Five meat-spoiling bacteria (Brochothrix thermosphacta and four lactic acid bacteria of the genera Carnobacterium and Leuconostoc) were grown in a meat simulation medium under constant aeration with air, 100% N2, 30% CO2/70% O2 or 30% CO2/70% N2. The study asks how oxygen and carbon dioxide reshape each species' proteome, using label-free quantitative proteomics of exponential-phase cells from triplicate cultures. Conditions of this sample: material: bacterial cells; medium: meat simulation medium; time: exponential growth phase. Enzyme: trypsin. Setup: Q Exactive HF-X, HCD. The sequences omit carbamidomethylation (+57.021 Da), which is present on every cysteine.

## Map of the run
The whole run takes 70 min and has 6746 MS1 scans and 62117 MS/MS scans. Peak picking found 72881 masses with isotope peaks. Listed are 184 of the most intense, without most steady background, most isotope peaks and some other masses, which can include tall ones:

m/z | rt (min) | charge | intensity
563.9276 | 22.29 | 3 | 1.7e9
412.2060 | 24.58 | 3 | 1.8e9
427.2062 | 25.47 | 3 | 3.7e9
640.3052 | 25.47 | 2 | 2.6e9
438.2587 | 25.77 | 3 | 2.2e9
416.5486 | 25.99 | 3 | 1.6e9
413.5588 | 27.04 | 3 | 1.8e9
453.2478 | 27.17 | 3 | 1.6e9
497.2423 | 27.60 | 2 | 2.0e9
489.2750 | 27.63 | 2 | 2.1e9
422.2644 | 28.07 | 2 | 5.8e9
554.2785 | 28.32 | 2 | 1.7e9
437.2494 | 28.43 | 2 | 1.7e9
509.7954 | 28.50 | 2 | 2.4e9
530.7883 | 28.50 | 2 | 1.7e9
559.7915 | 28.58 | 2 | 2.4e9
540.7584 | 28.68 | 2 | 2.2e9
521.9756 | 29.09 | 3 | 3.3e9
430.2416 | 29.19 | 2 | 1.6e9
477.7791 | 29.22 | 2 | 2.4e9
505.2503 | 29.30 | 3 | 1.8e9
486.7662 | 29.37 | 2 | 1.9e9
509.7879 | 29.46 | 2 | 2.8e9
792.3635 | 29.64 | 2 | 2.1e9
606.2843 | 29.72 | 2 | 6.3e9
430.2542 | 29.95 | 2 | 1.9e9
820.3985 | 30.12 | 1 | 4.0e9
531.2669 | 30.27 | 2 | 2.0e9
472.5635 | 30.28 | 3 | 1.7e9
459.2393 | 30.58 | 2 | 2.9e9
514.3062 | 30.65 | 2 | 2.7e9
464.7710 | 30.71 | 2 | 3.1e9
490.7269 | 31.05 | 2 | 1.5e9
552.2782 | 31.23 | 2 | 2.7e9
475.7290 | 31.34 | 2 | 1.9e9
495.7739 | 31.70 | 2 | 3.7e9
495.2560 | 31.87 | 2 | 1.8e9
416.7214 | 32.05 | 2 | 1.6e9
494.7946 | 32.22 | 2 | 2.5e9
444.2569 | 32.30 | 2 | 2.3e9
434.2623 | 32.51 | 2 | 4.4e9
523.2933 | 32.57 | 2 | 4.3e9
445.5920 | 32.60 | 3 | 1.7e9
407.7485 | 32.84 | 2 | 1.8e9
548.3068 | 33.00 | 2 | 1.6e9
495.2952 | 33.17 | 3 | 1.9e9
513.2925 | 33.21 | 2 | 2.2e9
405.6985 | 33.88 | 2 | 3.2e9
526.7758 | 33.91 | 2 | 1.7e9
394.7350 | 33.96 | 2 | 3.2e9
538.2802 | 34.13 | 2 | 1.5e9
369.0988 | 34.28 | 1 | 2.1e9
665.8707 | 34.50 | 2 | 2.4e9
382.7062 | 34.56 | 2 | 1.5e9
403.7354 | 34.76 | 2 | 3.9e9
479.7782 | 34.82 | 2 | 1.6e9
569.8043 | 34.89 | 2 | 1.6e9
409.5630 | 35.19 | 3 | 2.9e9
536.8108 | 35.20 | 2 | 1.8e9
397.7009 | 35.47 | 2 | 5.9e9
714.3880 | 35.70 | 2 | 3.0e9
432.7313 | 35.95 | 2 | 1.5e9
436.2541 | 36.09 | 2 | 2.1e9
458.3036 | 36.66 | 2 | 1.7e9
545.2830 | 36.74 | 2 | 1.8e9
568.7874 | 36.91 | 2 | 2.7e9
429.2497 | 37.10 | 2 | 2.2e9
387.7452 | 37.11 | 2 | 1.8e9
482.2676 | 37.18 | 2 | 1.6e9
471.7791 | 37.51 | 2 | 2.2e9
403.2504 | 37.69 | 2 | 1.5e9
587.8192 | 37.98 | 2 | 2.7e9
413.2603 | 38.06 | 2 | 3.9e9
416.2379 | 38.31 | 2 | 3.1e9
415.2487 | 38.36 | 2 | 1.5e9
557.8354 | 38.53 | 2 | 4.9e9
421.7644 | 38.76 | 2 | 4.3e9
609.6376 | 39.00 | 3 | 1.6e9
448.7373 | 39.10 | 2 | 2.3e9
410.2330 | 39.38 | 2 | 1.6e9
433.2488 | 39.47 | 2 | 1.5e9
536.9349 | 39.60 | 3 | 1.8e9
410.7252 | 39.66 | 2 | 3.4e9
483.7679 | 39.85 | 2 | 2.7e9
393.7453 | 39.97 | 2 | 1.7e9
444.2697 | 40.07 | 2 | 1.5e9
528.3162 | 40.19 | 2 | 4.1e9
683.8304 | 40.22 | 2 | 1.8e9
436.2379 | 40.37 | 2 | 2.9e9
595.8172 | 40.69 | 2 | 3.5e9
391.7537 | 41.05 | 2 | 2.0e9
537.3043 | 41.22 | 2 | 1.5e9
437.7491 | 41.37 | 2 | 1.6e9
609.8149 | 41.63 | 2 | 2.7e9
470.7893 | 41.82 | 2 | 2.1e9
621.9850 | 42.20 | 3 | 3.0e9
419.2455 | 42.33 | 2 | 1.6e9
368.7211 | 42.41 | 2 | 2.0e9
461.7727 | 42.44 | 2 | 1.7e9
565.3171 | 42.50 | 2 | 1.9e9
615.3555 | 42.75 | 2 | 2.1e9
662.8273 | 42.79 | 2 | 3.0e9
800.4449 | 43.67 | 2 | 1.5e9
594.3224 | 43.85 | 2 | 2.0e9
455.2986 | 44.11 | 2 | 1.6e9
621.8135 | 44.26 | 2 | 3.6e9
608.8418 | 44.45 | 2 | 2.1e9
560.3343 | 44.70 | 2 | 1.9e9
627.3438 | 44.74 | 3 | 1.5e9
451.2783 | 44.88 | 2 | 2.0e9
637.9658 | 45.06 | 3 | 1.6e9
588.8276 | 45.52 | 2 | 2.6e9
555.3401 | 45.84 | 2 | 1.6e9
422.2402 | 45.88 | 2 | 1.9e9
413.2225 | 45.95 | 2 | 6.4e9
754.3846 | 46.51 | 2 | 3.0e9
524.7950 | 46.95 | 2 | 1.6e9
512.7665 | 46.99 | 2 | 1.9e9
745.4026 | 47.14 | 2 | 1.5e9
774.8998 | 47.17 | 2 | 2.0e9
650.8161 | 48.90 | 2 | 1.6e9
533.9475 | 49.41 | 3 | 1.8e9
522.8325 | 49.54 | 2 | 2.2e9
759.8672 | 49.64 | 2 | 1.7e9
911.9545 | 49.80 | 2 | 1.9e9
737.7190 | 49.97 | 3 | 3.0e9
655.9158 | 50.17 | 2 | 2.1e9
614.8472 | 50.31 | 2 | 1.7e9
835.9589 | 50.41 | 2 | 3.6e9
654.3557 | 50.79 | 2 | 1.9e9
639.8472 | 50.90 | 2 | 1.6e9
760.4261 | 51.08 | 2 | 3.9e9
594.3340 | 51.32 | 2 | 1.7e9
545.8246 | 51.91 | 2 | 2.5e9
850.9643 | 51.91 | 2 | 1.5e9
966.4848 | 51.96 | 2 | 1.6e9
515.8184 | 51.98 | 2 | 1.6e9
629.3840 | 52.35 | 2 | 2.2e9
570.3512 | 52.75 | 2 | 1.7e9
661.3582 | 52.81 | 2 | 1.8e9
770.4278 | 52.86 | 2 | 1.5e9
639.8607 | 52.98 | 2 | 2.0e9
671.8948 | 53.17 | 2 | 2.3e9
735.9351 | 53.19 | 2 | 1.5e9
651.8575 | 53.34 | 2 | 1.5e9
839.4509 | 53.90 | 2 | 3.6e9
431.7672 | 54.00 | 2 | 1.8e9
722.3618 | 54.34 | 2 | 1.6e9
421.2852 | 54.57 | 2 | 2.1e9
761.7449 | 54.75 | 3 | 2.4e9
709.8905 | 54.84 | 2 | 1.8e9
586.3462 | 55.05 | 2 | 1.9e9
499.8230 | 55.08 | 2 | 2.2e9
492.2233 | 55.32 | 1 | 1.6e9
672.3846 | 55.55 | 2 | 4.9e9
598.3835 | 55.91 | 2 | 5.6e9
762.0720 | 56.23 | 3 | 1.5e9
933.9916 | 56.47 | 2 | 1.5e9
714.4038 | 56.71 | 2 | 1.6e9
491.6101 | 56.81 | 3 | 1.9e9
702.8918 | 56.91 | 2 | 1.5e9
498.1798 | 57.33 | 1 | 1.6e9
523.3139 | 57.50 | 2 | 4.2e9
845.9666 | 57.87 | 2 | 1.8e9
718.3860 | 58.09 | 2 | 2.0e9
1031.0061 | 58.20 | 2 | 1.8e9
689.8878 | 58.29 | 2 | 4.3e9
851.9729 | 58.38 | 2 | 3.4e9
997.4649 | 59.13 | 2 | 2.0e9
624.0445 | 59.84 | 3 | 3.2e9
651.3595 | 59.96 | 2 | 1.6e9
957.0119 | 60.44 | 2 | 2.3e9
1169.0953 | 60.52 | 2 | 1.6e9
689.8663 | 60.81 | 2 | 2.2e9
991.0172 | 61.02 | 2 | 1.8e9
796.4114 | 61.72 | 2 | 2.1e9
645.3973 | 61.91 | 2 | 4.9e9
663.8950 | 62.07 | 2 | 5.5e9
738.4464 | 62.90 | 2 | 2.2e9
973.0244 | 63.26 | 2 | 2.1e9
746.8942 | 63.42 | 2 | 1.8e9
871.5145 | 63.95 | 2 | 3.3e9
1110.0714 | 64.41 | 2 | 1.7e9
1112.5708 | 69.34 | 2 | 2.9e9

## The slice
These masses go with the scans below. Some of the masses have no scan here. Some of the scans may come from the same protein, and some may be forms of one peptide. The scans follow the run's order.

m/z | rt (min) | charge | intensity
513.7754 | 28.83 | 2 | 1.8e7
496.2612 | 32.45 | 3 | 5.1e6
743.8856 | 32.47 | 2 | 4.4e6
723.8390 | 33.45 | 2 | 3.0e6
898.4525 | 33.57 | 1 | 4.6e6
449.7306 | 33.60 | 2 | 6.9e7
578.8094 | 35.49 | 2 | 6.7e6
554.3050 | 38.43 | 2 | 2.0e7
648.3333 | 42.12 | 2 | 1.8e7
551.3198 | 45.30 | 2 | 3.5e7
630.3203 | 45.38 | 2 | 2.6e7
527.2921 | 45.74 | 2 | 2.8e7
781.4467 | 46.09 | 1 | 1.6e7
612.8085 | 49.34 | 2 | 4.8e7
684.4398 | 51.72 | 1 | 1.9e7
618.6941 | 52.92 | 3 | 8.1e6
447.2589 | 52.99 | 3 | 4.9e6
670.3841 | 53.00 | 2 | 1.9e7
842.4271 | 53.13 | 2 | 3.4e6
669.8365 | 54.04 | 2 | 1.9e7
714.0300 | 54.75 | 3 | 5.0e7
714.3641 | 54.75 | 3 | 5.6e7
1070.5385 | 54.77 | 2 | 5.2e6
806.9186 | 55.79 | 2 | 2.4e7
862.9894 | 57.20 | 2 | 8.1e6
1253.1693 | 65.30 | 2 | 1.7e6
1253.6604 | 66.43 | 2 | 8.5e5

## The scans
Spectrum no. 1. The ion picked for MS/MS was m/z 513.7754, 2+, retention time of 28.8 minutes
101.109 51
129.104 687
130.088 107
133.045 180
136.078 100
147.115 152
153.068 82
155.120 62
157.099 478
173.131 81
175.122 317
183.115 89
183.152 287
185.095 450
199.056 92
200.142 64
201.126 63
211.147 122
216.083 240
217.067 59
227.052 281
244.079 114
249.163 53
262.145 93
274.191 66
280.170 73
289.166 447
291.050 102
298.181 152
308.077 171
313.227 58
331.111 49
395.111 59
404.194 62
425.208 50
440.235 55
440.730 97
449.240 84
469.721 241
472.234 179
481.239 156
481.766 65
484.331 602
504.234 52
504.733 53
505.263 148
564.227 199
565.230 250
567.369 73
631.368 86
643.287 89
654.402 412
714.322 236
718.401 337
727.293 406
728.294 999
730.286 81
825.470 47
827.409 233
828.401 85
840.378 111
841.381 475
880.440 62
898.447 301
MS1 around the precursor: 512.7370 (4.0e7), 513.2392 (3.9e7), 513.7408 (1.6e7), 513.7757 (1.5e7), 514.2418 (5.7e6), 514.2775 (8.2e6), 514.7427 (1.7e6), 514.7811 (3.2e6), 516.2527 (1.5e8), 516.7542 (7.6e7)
Ions assigned:
ion	m/z
y1	147.115
y2	262.145
y3	425.208
y5	643.287
y6	714.322
y7	827.409
y8	898.447
b2	200.142
b3	313.227
b8	880.440
y1-H2O	129.104
y1-NH3	130.088
b2-NH3	183.115
a1	101.109
precursor-NH3^2+	505.263
Imm-Y	136.078
Candidate: KAIAMSYDK (high, 98%)
Source protein: Peptide ABC transporter substrate-binding protein (CKN69_08225, A0A2R7ZZ86)
Probably co-isolated: SPIYCDNR [z=2] - y1 175.122, b2 185.095, y2 289.166, b3 298.181, y3 404.194, y4 564.227, y5 727.293, y6 840.378

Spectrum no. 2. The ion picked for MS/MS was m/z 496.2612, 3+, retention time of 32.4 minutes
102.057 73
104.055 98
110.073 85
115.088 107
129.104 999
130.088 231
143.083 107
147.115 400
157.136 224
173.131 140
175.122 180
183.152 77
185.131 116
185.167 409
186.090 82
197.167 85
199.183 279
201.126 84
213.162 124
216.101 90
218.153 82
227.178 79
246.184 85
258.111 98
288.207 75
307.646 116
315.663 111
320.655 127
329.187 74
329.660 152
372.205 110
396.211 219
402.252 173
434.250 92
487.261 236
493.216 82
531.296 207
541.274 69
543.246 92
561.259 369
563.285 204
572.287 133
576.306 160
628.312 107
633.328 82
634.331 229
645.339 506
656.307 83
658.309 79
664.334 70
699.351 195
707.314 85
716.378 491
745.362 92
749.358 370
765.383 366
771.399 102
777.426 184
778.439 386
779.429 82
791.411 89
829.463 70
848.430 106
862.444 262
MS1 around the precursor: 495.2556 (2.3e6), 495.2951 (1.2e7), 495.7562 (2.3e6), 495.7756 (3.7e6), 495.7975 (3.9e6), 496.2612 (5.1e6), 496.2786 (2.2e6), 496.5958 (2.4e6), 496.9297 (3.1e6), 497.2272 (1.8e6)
Ions assigned:
ion	m/z
y1	175.122
y2	288.207
y3	402.252
y4	531.296
y5	645.339
y6	716.378
y7	829.463
b5	561.259
b6	658.309
b6^2+	329.660
b7	771.399
y5-NH3	628.312
y6-NH3	699.351
b5-H2O	543.246
b6-H2O^2+	320.655
Imm-E	102.057
Candidate: SDKETPLANENIR (high, 99%)
Source protein: Peptide ABC transporter substrate-binding protein (CKN69_08225, A0A2R7ZZ86)
Probably co-isolated: KLDAEGMVK [z=2] - y1 147.115, y2 246.184, y4 434.250, y6 634.331, b7 745.362, y7 749.358, y8 862.444

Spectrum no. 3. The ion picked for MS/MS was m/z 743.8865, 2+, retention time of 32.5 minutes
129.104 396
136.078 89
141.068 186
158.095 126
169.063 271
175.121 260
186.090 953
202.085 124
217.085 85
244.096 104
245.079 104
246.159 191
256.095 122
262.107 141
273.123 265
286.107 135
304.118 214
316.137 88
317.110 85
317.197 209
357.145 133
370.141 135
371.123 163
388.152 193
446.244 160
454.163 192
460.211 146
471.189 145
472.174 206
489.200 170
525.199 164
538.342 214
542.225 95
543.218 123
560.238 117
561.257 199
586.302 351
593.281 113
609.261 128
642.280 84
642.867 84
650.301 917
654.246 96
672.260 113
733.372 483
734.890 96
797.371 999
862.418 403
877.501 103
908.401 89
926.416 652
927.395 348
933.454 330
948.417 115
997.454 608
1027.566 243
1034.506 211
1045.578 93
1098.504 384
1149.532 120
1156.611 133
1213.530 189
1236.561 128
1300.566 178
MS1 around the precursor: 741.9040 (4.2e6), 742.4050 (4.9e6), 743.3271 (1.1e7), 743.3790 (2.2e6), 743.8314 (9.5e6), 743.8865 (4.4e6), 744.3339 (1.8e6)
Ions assigned:
ion	m/z
y1	175.121
y9	1027.566
y10	1156.611
b4	460.211
b5	561.257
y1-NH3	158.095
Candidate: SDKETPLANENIR (fairly high, 90%)
Source protein: Peptide ABC transporter substrate-binding protein (CKN69_08225, A0A2R7ZZ86)
Probably co-isolated: ANSDTAEFGM(+15.99)EAAR [z=2] - b2 186.090, y2 246.159, b3 273.123, y3 317.197, b4 388.152, y4 446.244, b5 489.200, b6 560.238, y5 593.281, y6 650.301, y7 797.371, y8 926.416, y9 997.454, y10 1098.504, y11 1213.530, y12 1300.566

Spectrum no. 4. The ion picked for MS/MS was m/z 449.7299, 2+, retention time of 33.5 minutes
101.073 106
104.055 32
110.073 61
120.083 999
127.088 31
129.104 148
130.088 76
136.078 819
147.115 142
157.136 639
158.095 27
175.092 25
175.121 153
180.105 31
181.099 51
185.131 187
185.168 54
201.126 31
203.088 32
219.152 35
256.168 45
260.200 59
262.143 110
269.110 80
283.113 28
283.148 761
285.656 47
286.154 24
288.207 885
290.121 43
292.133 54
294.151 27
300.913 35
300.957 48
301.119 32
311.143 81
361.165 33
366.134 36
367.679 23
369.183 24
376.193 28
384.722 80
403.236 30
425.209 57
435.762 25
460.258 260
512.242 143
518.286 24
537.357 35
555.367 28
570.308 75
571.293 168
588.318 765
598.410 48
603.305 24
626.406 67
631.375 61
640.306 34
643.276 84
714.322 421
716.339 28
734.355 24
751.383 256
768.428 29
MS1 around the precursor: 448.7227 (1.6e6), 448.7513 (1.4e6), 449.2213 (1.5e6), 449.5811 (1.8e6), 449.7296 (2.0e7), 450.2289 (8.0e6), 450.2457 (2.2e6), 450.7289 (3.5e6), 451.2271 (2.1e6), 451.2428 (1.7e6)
Against scan 1, the neutral mass is about 128.09 Da lighter. Shared peaks include scan 1's y1, y2, y3 and y6. Moved by the same mass: scan 1's b3 to 185.131 (b2 here).
Ions assigned:
ion	m/z
y1	147.115
y2	262.143
y3	425.209
y4	512.242
y6	714.322
b2	185.131
b3	256.168
y1-H2O	129.104
y1-NH3	130.088
a2	157.136
internal-AMS	290.121
internal-SYD	366.134
Imm-M	104.055
Imm-Y	136.078
Candidate: AIAMSYDK (fairly high, 90%)
Source protein: Peptide ABC transporter substrate-binding protein (CKN69_08225, A0A2R7ZZ86)
Probably co-isolated: FYQGDIR [z=2] - y1 175.121, y2 288.207, b2 311.143, y3 403.236, y4 460.258, y5 588.318, y6 751.383

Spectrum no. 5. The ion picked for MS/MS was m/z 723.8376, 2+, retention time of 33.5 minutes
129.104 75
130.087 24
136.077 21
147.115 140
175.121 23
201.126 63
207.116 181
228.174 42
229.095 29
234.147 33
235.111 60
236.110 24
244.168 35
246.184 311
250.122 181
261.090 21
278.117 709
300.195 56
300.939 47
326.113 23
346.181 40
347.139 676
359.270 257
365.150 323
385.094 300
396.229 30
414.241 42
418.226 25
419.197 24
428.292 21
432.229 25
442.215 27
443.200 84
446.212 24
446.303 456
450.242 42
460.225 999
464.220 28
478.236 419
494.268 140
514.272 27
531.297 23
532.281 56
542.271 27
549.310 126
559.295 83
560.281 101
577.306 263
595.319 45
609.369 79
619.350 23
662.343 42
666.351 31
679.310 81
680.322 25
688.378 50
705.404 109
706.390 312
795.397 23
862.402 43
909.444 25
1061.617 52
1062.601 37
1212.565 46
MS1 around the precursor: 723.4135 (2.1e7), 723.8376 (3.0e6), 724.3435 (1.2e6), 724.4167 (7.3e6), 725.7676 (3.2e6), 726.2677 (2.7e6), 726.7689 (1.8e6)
Ions assigned:
ion	m/z
y1	147.115
y2	234.147
y4	494.268
y5	595.319
y6	666.351
y7	795.397
y8	909.444
b2	235.111
y1-H2O	129.104
y1-NH3	130.087
y5-H2O	577.306
a2	207.116
Imm-Y	136.077
Candidate: SFSNTNEATPYSK at M+1 (fairly high, 85%)
Source protein: Cell division protein FtsZ (ftsZ, A0AAW8R9A9)

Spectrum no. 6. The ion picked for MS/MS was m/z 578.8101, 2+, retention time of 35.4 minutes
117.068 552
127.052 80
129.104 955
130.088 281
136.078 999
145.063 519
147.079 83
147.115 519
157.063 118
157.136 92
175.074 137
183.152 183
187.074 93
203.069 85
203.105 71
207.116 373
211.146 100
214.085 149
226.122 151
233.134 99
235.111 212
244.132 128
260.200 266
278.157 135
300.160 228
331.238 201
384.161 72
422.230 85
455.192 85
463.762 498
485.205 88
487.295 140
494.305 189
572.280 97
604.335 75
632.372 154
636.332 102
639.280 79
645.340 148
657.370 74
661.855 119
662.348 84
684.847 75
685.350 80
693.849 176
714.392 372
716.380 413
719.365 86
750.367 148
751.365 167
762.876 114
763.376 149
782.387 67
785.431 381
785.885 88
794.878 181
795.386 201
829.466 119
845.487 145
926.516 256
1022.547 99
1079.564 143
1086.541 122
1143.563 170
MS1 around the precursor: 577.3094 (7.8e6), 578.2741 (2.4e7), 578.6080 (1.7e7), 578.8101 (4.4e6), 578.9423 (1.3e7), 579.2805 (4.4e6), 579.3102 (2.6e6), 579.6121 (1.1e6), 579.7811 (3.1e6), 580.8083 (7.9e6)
Against scan 2, the neutral mass is about 330.16 Da lighter. The peaks in common include scan 2's y5, y6 and y7.
Ions assigned:
ion	m/z
y5	645.340
y6	716.380
y7	829.466
y8	926.516
y8^2+	463.762
a2	203.105
a3	300.160
Candidate: ETPLANENIR (medium, 80%)
Source protein: Peptide ABC transporter substrate-binding protein (CKN69_08225, A0A2R7ZZ86), if the peptide is right
Probably co-isolated: GSSDDKGPGM(+15.99)AGYYALK [z=3] - b2 145.063, y1 147.115, y2 260.200, y3 331.238, y4 494.305, y5 657.370, y6 714.392, y7 785.431, y10 1086.541, y11 1143.563

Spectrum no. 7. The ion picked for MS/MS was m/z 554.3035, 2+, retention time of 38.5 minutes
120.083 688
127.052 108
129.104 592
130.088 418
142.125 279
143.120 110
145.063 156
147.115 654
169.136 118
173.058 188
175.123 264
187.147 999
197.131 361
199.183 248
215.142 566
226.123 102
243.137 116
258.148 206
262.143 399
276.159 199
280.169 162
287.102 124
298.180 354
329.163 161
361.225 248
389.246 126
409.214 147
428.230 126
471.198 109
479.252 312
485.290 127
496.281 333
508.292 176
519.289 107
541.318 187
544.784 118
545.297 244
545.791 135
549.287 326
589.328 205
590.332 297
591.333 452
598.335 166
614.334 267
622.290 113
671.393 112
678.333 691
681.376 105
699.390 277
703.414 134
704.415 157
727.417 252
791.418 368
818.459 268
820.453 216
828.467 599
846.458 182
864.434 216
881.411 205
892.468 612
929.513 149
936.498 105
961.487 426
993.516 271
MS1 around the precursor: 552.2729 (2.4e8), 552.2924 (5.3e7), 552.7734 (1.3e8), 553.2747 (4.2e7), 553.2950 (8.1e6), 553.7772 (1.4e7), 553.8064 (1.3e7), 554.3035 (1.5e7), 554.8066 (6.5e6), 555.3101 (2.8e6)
Ions assigned:
ion	m/z
y1	147.115
y2	262.143
y3	409.214
b3	329.163
b4	428.230
b5	541.318
b6	598.335
b7	699.390
b8	846.458
b9	961.487
y1-H2O	129.104
y1-NH3	130.088
b7-H2O	681.376
a7	671.393
a8	818.459
precursor-H2O^2+	545.297
precursor-NH3^2+	545.791
Imm-F	120.083
Candidate: RGDVLGTFDK (high, 99%)
Source protein: protein-N(pi)-phosphohistidine--sucrose phosphotransferase (CKN69_04525, A0A7Z8CZB0)

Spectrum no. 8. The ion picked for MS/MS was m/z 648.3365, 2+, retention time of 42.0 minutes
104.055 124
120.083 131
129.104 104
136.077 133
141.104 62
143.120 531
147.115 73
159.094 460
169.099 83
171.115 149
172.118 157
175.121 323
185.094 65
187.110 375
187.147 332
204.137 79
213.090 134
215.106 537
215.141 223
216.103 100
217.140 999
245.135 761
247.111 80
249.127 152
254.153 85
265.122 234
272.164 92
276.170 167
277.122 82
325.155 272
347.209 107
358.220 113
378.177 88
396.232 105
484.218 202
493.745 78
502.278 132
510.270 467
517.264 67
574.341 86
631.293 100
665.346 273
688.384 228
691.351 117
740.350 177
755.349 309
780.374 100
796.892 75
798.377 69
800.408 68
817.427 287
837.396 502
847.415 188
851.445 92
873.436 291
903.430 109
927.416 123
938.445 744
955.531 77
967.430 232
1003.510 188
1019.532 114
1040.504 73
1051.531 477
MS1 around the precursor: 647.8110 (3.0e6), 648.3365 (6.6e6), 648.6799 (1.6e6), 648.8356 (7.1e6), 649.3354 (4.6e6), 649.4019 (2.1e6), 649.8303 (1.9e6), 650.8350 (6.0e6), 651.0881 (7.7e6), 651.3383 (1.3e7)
Ions assigned:
ion	m/z
y1	175.121
y4	502.278
y5	665.346
y6	780.374
y7	837.396
y8	938.445
y9	1051.531
b2	245.135
b3	358.220
y9-H2O^2+	517.264
b8-H2O	847.415
a2	217.140
internal-LTG-H2O	254.153
internal-LTG	272.164
Imm-M	104.055
Imm-Y	136.077
Candidate: MLLTGDYAQQR (high, 99%)
Source protein: Peptide ABC transporter substrate-binding protein (CKN69_08225, A0A2R7ZZ86)
Probably co-isolated: EYWENNLATR [z=2] - y2 276.170, y3 347.209, y5 574.341, y6 688.384, y7 817.427, y8 1003.510

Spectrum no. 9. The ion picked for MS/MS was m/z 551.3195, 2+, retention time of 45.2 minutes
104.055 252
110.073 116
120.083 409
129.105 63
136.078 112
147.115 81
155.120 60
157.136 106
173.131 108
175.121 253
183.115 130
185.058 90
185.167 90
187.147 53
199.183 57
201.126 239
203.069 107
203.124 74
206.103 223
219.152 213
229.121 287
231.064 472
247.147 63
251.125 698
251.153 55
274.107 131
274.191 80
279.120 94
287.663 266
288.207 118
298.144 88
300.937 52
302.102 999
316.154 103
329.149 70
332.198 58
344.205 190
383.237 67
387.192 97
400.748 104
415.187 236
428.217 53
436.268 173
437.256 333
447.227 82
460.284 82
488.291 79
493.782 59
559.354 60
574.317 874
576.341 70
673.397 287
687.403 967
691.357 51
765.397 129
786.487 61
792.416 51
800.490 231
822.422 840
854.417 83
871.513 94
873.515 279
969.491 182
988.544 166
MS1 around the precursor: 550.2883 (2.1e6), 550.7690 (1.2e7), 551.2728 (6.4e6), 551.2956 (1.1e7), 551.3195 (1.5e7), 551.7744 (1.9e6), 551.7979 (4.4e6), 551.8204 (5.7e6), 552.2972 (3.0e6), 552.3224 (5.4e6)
Ions assigned:
ion	m/z
y1	147.115
y4	460.284
y5	559.354
y6	673.397
y7	786.487
y8	873.515
y9	988.544
b2	229.121
b3	316.154
y1-H2O	129.105
b3-H2O	298.144
a2	201.126
Candidate: LDSINVDVVK (high, 99%)
Source protein: Peptide ABC transporter substrate-binding protein (CKN69_08225, A0A2R7ZZ86)
Probably co-isolated: MFGGGYAELR [z=2] - y1 175.121, b2 279.120, y2 288.207, y4 488.291, y7 765.397, y8 822.422, y9 969.491

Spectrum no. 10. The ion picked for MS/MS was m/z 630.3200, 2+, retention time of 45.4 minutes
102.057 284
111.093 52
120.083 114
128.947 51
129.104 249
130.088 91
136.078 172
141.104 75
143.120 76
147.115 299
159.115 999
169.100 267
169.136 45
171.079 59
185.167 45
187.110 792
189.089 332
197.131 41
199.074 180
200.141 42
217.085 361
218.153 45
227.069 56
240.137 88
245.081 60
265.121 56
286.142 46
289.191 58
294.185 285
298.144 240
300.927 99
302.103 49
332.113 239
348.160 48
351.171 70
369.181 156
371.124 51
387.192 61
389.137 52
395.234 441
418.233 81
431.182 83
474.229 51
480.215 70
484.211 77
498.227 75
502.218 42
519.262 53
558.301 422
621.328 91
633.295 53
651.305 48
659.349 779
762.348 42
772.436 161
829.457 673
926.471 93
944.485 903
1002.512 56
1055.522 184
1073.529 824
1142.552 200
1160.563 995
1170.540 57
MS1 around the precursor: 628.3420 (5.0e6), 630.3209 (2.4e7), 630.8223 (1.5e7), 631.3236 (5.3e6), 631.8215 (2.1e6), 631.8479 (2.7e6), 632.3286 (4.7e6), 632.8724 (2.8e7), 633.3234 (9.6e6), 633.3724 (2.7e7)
Ions assigned:
ion	m/z
y1	147.115
y2	294.185
y3	395.234
y4	558.301
y5	659.349
y6	772.436
y7	829.457
y8	944.485
y9	1073.529
y10	1160.563
b2	187.110
b4	431.182
y1-H2O	129.104
y1-NH3	130.088
y8-H2O	926.471
y9-H2O	1055.522
y10-H2O	1142.552
b2-H2O	169.100
b3-H2O	298.144
a2	159.115
internal-SE-CO	189.089
internal-SE-H2O	199.074
internal-SE	217.085
internal-ED-H2O	227.069
internal-ED	245.081
internal-TY	265.121
internal-DGL	286.142
internal-EDG	302.103
internal-SED	332.113
internal-DGLT	387.192
internal-SEDG	389.137
Imm-E	102.057
Imm-F	120.083
Imm-Y	136.078
Candidate: VSEDGLTYTFK (high, 99%)
Source protein: Peptide ABC transporter substrate-binding protein (CKN69_08225, A0A2R7ZZ86)

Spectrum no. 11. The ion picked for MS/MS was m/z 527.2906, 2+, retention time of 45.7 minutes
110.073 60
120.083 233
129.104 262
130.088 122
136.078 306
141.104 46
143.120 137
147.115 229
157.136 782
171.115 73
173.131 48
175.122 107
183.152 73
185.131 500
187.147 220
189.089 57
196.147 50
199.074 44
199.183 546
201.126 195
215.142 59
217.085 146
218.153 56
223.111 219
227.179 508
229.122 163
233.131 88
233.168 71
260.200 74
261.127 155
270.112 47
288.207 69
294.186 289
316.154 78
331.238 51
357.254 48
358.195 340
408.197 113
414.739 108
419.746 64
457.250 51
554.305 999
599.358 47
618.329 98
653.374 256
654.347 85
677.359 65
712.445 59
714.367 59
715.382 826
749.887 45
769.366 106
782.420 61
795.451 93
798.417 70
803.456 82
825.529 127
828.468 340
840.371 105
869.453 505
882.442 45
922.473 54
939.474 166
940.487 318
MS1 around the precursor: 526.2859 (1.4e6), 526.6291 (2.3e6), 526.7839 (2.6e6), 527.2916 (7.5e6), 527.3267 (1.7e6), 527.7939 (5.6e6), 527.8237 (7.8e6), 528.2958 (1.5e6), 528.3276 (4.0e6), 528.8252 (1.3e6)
Ions assigned:
ion	m/z
y1	147.115
y2	294.186
y3	457.250
y4	554.305
y5	653.374
y6	782.420
y7	869.453
y8	940.487
b2	185.131
y1-H2O	129.104
y1-NH3	130.088
y8-H2O	922.473
a2	157.136
internal-SE-CO	189.089
internal-SE-H2O	199.074
internal-EV-CO	201.126
internal-SE	217.085
internal-EV	229.122
internal-PY-CO	233.131
internal-PY	261.127
internal-SEV	316.154
internal-PYF	408.197
Imm-F	120.083
Imm-Y	136.078
Candidate: LASEVPYFK (high, 99%)
Source protein: Peptide ABC transporter substrate-binding protein (CKN69_08225, A0A2R7ZZ86)

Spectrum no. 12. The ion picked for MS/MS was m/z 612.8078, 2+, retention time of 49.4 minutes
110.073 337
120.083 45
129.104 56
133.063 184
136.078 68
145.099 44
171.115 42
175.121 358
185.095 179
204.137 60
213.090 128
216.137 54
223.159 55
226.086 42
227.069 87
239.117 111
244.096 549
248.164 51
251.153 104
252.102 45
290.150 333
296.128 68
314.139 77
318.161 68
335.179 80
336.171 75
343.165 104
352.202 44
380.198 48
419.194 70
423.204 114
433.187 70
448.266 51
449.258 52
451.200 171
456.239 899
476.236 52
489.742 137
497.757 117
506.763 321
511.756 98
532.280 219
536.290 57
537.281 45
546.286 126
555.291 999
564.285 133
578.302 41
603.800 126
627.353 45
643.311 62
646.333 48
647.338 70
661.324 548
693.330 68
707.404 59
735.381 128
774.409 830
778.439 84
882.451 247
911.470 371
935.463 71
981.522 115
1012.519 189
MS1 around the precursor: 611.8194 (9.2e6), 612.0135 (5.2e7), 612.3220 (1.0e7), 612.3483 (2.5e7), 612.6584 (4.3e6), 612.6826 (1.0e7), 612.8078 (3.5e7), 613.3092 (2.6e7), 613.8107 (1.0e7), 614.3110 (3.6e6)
Ions assigned:
ion	m/z
y2	204.137
y3	335.179
y4	448.266
y7	735.381
y8	882.451
y9	981.522
y10^2+	555.291
b2	244.096
b3	343.165
y1-H2O	129.104
y10-H2O^2+	546.286
b2-H2O	226.086
b2-NH3	227.069
precursor-H2O^2+	603.800
Imm-F	120.083
Candidate: DQVFSAELMGK (high, 99%)
Source protein: protein-N(pi)-phosphohistidine--sucrose phosphotransferase (CKN69_04525, A0A7Z8CZB0)

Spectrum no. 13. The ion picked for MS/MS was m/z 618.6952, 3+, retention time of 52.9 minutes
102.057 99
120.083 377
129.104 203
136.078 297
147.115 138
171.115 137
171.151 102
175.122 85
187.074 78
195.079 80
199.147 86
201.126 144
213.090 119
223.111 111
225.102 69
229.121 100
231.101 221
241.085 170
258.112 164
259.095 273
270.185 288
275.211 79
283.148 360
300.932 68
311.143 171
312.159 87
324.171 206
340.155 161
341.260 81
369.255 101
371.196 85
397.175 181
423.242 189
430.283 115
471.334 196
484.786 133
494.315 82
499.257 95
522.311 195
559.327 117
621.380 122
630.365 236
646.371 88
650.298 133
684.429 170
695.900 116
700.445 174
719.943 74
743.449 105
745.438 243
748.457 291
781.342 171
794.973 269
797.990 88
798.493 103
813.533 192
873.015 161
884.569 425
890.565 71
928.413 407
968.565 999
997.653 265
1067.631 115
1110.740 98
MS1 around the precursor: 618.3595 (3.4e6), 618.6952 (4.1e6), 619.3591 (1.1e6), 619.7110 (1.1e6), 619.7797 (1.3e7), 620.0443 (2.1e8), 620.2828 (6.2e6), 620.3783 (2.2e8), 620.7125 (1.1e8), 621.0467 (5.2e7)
Ions assigned:
ion	m/z
y1	147.115
y2	275.211
y4	471.334
y6	700.445
y7	813.533
y8	884.569
y9	997.653
y10	1110.740
y13^2+	684.429
y14^2+	719.943
y15^2+	748.457
y16^2+	797.990
b2	259.095
y1-H2O	129.104
b2-H2O	241.085
b3-H2O	340.155
b4-H2O	397.175
a1	102.057
a2	231.101
internal-AGE	258.112
internal-ALIA	369.255
internal-GEAL	371.196
y16^2+ isotope	798.493
Candidate: EEVGAGEALIALTQPVKK at M+1 (high, 99%)
Source protein: protein-N(pi)-phosphohistidine--sucrose phosphotransferase (CKN69_04525, A0A7Z8CZB0)

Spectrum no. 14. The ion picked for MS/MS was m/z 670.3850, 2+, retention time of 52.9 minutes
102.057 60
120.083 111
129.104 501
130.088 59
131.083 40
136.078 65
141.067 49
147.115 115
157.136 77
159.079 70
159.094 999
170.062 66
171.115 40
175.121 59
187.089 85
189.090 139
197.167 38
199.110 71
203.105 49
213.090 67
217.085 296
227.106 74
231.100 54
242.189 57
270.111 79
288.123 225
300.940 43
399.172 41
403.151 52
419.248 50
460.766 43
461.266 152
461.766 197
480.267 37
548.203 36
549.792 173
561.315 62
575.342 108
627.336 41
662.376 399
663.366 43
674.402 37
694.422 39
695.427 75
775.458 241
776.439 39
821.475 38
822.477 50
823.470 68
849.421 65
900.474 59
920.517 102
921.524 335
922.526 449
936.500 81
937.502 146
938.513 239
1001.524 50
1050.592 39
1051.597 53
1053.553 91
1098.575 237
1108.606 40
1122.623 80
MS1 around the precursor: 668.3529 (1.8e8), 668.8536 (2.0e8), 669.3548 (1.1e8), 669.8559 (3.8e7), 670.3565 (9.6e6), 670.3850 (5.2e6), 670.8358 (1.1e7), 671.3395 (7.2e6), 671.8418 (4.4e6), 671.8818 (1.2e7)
Ions assigned:
ion	m/z
y1	147.115
y3	480.267
y4	627.336
y7	900.474
y8	1001.524
y9	1098.575
y9^2+	549.792
b2	242.189
y1-H2O	129.104
y1-NH3	130.088
Imm-F	120.083
Imm-W	159.094
Candidate: KLPTSSVFWFK (high, 99%)
Source protein: Peptide ABC transporter substrate-binding protein (CKN69_08225, A0A2R7ZZ86)

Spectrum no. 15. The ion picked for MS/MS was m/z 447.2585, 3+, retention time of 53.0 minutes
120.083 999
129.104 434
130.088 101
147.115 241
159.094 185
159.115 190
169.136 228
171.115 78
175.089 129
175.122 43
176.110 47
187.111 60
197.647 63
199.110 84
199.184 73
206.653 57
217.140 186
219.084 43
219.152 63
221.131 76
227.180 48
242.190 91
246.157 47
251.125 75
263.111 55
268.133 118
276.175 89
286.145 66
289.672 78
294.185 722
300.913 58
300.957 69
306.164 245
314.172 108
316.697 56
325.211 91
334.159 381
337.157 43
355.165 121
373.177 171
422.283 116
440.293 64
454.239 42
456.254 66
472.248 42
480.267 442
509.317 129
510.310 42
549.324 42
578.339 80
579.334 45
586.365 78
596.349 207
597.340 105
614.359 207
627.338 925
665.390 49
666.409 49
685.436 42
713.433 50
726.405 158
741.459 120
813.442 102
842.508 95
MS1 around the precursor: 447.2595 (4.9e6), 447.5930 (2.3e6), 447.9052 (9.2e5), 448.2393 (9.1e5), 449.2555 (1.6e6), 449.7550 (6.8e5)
The same neutral mass as scan 14, at another charge and at about the same time. The peaks in common include that scan's b2, y1, y3 and y4.
Ions assigned:
ion	m/z
y1	147.115
y2	294.185
y3	480.267
y4	627.338
y4^2+	314.172
y5	726.405
y6	813.442
b2	242.190
b4	440.293
b6	614.359
b7	713.433
y1-H2O	129.104
y1-NH3	130.088
y2-H2O	276.175
b4-H2O	422.283
b5-H2O	509.317
b6-H2O	596.349
a6	586.365
a7	685.436
internal-SV-CO	159.115
internal-PT-CO	171.115
internal-SV	187.111
internal-PT	199.110
internal-PTS-H2O	268.133
internal-PTS	286.145
internal-FW-CO	306.164
internal-FW	334.159
internal-PTSS	373.177
internal-PTSSV	472.248
Imm-F	120.083
Imm-W	159.094
Candidate: KLPTSSVFWFK (high, 99%)
Source protein: Peptide ABC transporter substrate-binding protein (CKN69_08225, A0A2R7ZZ86)

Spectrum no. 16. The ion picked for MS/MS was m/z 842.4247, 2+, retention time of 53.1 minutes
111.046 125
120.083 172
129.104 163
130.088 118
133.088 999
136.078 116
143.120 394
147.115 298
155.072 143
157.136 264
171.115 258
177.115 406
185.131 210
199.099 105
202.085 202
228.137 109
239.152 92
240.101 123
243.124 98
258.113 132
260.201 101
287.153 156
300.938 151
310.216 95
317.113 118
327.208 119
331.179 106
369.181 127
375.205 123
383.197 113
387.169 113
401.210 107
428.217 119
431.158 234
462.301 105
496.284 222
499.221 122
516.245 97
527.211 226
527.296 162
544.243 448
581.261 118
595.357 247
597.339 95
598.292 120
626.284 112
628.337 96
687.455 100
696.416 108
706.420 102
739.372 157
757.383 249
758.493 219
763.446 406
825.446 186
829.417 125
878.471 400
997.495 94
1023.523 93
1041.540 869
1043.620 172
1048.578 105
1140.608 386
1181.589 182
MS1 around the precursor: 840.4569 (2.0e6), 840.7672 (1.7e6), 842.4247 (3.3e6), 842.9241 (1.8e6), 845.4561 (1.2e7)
Ions assigned:
ion	m/z
y1	147.115
y4	462.301
y6	706.420
y7	763.446
y8	878.471
y9	1041.540
y10	1140.608
b2	202.085
b3	317.113
b4	431.158
b5	544.243
y1-H2O	129.104
y1-NH3	130.088
y9-H2O	1023.523
b5-NH3	527.211
b6-NH3	626.284
a5	516.245
internal-NLV	327.208
Imm-F	120.083
Imm-Y	136.078
Candidate: NSDNLVYN(+0.98)GPFTLTK (high, 98%)
Source protein: Peptide ABC transporter substrate-binding protein (CKN69_08225, A0A2R7ZZ86)

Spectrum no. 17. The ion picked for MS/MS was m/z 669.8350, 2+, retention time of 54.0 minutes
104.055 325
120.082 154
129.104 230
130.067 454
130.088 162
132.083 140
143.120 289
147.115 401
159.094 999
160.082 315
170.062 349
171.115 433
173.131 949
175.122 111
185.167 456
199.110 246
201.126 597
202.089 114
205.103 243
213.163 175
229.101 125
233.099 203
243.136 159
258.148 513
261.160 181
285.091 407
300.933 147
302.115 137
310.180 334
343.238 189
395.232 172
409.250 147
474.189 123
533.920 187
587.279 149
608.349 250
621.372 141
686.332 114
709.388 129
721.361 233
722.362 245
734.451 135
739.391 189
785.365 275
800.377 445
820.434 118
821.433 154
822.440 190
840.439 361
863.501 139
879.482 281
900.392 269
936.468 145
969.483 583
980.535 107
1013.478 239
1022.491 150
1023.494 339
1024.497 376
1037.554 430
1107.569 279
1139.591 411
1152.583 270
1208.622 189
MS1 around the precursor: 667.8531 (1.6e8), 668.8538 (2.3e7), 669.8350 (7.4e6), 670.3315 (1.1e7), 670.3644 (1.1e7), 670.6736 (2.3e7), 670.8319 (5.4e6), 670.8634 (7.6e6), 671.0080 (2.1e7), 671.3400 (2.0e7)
Ions assigned:
ion	m/z
y1	147.115
y2	310.180
y3	409.250
y7	879.482
y8	980.535
y9	1037.554
y10	1152.583
b2	302.115
y1-H2O	129.104
y1-NH3	130.088
Imm-W	159.094
Candidate: WDGTGLNWVYK (high, 99%)
Source protein: Peptide ABC transporter substrate-binding protein (CKN69_08225, A0A2R7ZZ86)

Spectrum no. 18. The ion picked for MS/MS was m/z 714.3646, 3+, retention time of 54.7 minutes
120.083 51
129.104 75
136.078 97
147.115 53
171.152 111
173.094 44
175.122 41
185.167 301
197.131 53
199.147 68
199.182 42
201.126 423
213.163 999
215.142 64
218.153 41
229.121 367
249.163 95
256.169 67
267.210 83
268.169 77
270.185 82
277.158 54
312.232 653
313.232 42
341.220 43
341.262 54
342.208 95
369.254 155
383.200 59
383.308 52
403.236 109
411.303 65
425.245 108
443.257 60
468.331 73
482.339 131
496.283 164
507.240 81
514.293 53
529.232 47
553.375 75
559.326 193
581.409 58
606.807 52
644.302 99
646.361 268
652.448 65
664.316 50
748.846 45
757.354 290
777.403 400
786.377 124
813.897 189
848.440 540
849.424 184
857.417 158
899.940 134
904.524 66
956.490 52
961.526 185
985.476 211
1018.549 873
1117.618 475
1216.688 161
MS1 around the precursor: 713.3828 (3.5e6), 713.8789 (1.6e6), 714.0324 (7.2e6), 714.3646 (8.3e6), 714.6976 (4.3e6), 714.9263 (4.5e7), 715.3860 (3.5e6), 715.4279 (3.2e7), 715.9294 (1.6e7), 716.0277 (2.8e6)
Ions assigned:
ion	m/z
y1	175.122
y4	507.240
y5	644.302
y7	786.377
y8	857.417
y9	985.476
y11^2+	606.807
y12^2+	664.316
y14^2+	757.354
y15^2+	813.897
y16^2+	849.424
y17^2+	899.940
y18^2+	956.490
b2	229.121
b3	342.208
b4	443.257
b5	514.293
y14-NH3^2+	748.846
b4-H2O	425.245
b5-H2O	496.283
a2	201.126
Candidate: DILTALGEDNIQAAAHCATR at M+1 (high, 99%)
Source protein: protein-N(pi)-phosphohistidine--sucrose phosphotransferase (CKN69_04525, A0A7Z8CZB0)

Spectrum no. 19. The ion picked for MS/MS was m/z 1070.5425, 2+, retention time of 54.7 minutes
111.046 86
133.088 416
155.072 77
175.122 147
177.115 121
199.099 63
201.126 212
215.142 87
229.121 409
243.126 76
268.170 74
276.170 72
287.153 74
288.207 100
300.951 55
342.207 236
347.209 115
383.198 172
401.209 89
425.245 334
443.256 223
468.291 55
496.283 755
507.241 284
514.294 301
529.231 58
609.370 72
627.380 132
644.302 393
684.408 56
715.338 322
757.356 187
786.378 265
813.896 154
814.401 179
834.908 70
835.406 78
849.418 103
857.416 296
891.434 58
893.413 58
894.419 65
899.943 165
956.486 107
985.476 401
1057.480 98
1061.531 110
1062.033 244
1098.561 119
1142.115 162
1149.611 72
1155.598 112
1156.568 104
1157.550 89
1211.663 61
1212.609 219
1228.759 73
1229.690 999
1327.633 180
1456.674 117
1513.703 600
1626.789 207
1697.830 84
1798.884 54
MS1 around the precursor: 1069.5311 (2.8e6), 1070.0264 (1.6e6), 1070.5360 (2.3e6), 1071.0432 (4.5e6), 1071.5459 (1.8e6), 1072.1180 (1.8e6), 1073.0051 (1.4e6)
Ions assigned:
ion	m/z
y1	175.122
y2	276.170
y3	347.209
y4	507.241
y5	644.302
y6	715.338
y7	786.378
y8	857.416
y9	985.476
y10	1098.561
y11	1212.609
y12	1327.633
y13	1456.674
y14	1513.703
y14^2+	757.356
y15	1626.789
y15^2+	813.896
y16	1697.830
y16^2+	849.418
y17	1798.884
y17^2+	899.943
y18^2+	956.486
b2	229.121
b3	342.207
b4	443.256
b5	514.294
b6	627.380
b7	684.408
b11	1155.598
y17-NH3^2+	891.434
b4-H2O	425.245
b5-H2O	496.283
b6-H2O	609.370
a2	201.126
precursor-H2O^2+	1061.531
precursor-NH3^2+	1062.033
internal-LT	215.142
y15^2+ isotope	814.401
Candidate: DILTALGEDNIQAAAHCATR (high, 99%)
Source protein: protein-N(pi)-phosphohistidine--sucrose phosphotransferase (CKN69_04525, A0A7Z8CZB0)

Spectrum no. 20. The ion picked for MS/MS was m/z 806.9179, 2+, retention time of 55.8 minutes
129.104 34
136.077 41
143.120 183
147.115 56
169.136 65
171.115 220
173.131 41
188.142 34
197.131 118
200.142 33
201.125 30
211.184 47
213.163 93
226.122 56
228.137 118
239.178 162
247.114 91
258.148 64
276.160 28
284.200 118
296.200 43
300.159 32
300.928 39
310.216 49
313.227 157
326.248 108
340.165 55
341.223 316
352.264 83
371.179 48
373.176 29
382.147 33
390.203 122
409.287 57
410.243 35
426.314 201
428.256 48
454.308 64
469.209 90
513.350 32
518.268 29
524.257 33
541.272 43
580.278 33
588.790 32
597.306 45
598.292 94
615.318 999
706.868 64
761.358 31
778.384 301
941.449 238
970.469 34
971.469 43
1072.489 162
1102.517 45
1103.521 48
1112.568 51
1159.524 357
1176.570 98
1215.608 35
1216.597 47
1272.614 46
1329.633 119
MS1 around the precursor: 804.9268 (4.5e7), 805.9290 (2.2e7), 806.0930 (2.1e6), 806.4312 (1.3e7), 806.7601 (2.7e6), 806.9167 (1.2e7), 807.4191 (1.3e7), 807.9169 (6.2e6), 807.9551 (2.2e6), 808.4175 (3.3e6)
Ions assigned:
ion	m/z
y1	147.115
y2	276.160
y3	390.203
y4	518.268
y5	615.318
y6	778.384
y7	941.449
y8	1072.489
y9	1159.524
y10	1272.614
y11	1329.633
b2	171.115
b3	284.200
b4	341.223
b5	454.308
y1-H2O	129.104
y2-H2O	258.148
y3-NH3	373.176
y5-H2O	597.306
y5-NH3	598.292
y6-NH3	761.358
a2	143.120
a4	313.227
a5	426.314
internal-LS-CO	173.131
internal-LS	201.125
internal-PQ	226.122
internal-PQN	340.165
internal-SMY	382.147
internal-PQNE	469.209
Imm-Y	136.077
Candidate: GLLGLSMYYPQNEK (high, 99%)
Source protein: Peptide ABC transporter substrate-binding protein (CKN69_08225, A0A2R7ZZ86)

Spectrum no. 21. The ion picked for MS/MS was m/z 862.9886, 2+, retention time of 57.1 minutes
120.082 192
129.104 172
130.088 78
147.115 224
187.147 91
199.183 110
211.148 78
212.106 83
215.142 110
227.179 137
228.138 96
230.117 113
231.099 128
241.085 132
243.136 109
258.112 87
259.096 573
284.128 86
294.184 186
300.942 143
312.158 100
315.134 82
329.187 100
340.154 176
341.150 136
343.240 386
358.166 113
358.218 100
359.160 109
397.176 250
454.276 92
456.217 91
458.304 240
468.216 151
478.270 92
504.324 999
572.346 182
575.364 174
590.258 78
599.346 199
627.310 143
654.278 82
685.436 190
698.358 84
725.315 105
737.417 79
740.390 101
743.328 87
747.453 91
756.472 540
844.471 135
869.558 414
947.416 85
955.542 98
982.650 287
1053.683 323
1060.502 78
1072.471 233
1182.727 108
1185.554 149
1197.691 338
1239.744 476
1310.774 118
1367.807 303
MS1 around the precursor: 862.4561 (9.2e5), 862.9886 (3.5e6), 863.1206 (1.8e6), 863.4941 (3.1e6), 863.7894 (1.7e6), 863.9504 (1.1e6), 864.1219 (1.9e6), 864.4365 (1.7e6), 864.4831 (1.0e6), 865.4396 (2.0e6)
Ions assigned:
ion	m/z
y1	147.115
y3	343.240
y5	572.346
y6	685.436
y7	756.472
y8	869.558
y9	982.650
y10	1053.683
y11	1182.727
y12	1239.744
y13	1310.774
y14	1367.807
b2	259.096
b3	358.166
b8	743.328
y1-H2O	129.104
y1-NH3	130.088
y4-NH3	454.276
b2-H2O	241.085
b3-H2O	340.154
b4-H2O	397.176
b5-H2O	468.216
b7-H2O	654.278
b8-H2O	725.315
a2	231.099
internal-LT-CO	187.147
internal-LI-CO	199.183
internal-TQ-H2O	212.106
internal-LT	215.142
internal-LI	227.179
internal-VGA	228.138
internal-TQ	230.117
internal-AGE	258.112
internal-GAGE	315.134
Candidate: EEVGAGEALIALTQPVK (high, 99%)
Source protein: protein-N(pi)-phosphohistidine--sucrose phosphotransferase (CKN69_04525, A0A7Z8CZB0)

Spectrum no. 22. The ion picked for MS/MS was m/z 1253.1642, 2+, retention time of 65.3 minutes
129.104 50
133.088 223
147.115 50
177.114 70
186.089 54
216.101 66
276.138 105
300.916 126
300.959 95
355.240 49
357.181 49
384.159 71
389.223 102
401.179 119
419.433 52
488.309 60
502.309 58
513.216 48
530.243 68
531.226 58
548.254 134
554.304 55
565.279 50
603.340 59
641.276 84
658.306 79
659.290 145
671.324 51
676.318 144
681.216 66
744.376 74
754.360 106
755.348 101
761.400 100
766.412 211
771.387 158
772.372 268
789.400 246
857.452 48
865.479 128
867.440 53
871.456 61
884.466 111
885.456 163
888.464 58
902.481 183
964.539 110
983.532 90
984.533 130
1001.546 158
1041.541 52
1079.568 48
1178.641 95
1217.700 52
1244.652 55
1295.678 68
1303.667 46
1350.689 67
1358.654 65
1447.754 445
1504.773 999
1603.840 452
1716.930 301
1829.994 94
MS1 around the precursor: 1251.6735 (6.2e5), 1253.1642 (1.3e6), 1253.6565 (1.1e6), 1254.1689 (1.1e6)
Ions assigned:
ion	m/z
y1	147.115
y4	488.309
y5	603.340
y6	766.412
y7	865.479
y8	964.539
y9	1079.568
y10	1178.641
y12	1350.689
y13	1447.754
y14	1504.773
y15	1603.840
y16	1716.930
y17	1829.994
b2	216.101
b4	401.179
b5	548.254
b6	676.318
b7	789.400
b8	902.481
b9	1001.546
y1-H2O	129.104
y14-NH3^2+	744.376
b4-NH3	384.159
b5-H2O	530.243
b5-NH3	531.226
b6-H2O	658.306
b6-NH3	659.290
b7-H2O	771.387
b7-NH3	772.372
b8-H2O	884.466
b8-NH3	885.456
b9-H2O	983.532
b9-NH3	984.533
b10-NH3	1041.541
a7	761.400
precursor-NH3^2+	1244.652
internal-GQ	186.089
internal-QF	276.138
internal-QII	355.240
internal-FQI	389.223
internal-FQII	502.309
Candidate: TNGQFQIIVGPGDVDVVYDELVK (high, 99%)
Source protein: protein-N(pi)-phosphohistidine--sucrose phosphotransferase (CKN69_04525, A0A7Z8CZB0)

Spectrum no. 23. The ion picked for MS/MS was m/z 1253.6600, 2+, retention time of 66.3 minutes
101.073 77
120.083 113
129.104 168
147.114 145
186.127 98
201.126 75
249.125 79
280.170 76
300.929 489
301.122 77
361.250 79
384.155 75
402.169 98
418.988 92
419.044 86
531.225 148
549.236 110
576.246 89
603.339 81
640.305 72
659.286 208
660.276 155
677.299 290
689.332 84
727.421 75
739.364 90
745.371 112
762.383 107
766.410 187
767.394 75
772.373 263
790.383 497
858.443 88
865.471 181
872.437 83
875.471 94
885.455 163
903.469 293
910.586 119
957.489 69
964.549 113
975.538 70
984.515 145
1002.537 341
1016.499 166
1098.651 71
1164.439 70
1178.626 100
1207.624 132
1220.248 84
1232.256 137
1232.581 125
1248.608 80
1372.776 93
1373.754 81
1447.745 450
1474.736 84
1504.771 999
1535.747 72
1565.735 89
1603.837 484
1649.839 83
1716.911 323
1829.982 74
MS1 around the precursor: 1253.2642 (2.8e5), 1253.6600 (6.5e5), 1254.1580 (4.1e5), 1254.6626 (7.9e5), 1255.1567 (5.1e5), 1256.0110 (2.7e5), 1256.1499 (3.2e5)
Relative to scan 22, this peptide measures about 0.99 Da heavier. The peaks in common include scan 22's y7, y8, y10, y13, y14, y15, y16 and y17. Moved by the same mass: that scan's b4 to 402.169, b5 to 549.236, b6 to 677.299, b7 to 790.383, b8 to 903.469.
Ions assigned:
ion	m/z
y1	147.114
y5	603.339
y6	766.410
y7	865.471
y8	964.549
y10	1178.626
y13	1447.745
y14	1504.771
y15	1603.837
y16	1716.911
y17	1829.982
b4	402.169
b5	549.236
b6	677.299
b7	790.383
b8	903.469
b9	1002.537
y1-H2O	129.104
b4-H2O	384.155
b5-H2O	531.225
b6-H2O	659.286
b6-NH3	660.276
b7-H2O	772.373
b8-H2O	885.455
b9-H2O	984.515
a7	762.383
a8	875.471
Imm-Q	101.073
Imm-F	120.083
Candidate: TN(+0.98)GQFQIIVGPGDVDVVYDELVK (fairly high, 95%)
Source protein: protein-N(pi)-phosphohistidine--sucrose phosphotransferase (CKN69_04525, A0A7Z8CZB0)

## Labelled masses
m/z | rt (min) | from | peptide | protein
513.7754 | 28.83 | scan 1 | KAIAMSYDK | Peptide ABC transporter substrate-binding protein (A0A2R7ZZ86)
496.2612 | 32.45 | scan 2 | SDKETPLANENIR | Peptide ABC transporter substrate-binding protein (A0A2R7ZZ86)
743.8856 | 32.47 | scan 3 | SDKETPLANENIR | Peptide ABC transporter substrate-binding protein (A0A2R7ZZ86)
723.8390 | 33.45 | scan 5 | SFSNTNEATPYSK at M+1 | ftsZ
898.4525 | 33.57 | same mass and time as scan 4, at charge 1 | AIAMSYDK | Peptide ABC transporter substrate-binding protein (A0A2R7ZZ86)
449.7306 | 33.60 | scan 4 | AIAMSYDK | Peptide ABC transporter substrate-binding protein (A0A2R7ZZ86)
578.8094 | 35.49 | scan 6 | ETPLANENIR (uncertain) | Peptide ABC transporter substrate-binding protein (A0A2R7ZZ86), if the peptide is right
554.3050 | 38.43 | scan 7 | RGDVLGTFDK | protein-N(pi)-phosphohistidine--sucrose phosphotransferase (A0A7Z8CZB0)
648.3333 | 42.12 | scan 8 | MLLTGDYAQQR | Peptide ABC transporter substrate-binding protein (A0A2R7ZZ86)
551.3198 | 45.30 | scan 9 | LDSINVDVVK | Peptide ABC transporter substrate-binding protein (A0A2R7ZZ86)
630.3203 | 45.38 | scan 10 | VSEDGLTYTFK | Peptide ABC transporter substrate-binding protein (A0A2R7ZZ86)
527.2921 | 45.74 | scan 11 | LASEVPYFK | Peptide ABC transporter substrate-binding protein (A0A2R7ZZ86)
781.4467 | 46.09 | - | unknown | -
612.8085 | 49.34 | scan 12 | DQVFSAELMGK | protein-N(pi)-phosphohistidine--sucrose phosphotransferase (A0A7Z8CZB0)
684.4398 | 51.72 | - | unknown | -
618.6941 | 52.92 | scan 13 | EEVGAGEALIALTQPVKK at M+1 | protein-N(pi)-phosphohistidine--sucrose phosphotransferase (A0A7Z8CZB0)
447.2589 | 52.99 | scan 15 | KLPTSSVFWFK | Peptide ABC transporter substrate-binding protein (A0A2R7ZZ86)
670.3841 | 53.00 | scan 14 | KLPTSSVFWFK | Peptide ABC transporter substrate-binding protein (A0A2R7ZZ86)
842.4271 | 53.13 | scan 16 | NSDNLVYN(+0.98)GPFTLTK | Peptide ABC transporter substrate-binding protein (A0A2R7ZZ86)
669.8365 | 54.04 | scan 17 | WDGTGLNWVYK | Peptide ABC transporter substrate-binding protein (A0A2R7ZZ86)
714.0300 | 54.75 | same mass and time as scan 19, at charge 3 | DILTALGEDNIQAAAHCATR | protein-N(pi)-phosphohistidine--sucrose phosphotransferase (A0A7Z8CZB0)
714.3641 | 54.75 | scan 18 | DILTALGEDNIQAAAHCATR at M+1 | protein-N(pi)-phosphohistidine--sucrose phosphotransferase (A0A7Z8CZB0)
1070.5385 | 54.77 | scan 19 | DILTALGEDNIQAAAHCATR | protein-N(pi)-phosphohistidine--sucrose phosphotransferase (A0A7Z8CZB0)
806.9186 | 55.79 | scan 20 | GLLGLSMYYPQNEK | Peptide ABC transporter substrate-binding protein (A0A2R7ZZ86)
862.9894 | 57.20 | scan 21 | EEVGAGEALIALTQPVK | protein-N(pi)-phosphohistidine--sucrose phosphotransferase (A0A7Z8CZB0)
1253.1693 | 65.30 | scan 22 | TNGQFQIIVGPGDVDVVYDELVK | protein-N(pi)-phosphohistidine--sucrose phosphotransferase (A0A7Z8CZB0)
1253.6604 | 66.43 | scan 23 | TN(+0.98)GQFQIIVGPGDVDVVYDELVK | protein-N(pi)-phosphohistidine--sucrose phosphotransferase (A0A7Z8CZB0)

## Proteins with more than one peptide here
- Scans 1, 2, 3, 4, 8, 9, 10, 11, 14, 15, 16, 17 and 20: 11 peptides of Peptide ABC transporter substrate-binding protein (CKN69_08225, A0A2R7ZZ86). These scans cover residues 102-112, 184-206, 218-243, 256-265, 282-292, 300-310 and 316-337 of its 562 residues. Scan 6 may belong here too.
- Scans 7, 12, 13, 18, 19, 21, 22 and 23: 6 peptides of protein-N(pi)-phosphohistidine--sucrose phosphotransferase (CKN69_04525, A0A7Z8CZB0). These scans cover residues 9-28, 56-78, 514-524, 591-600 and 631-648 of its 650 residues.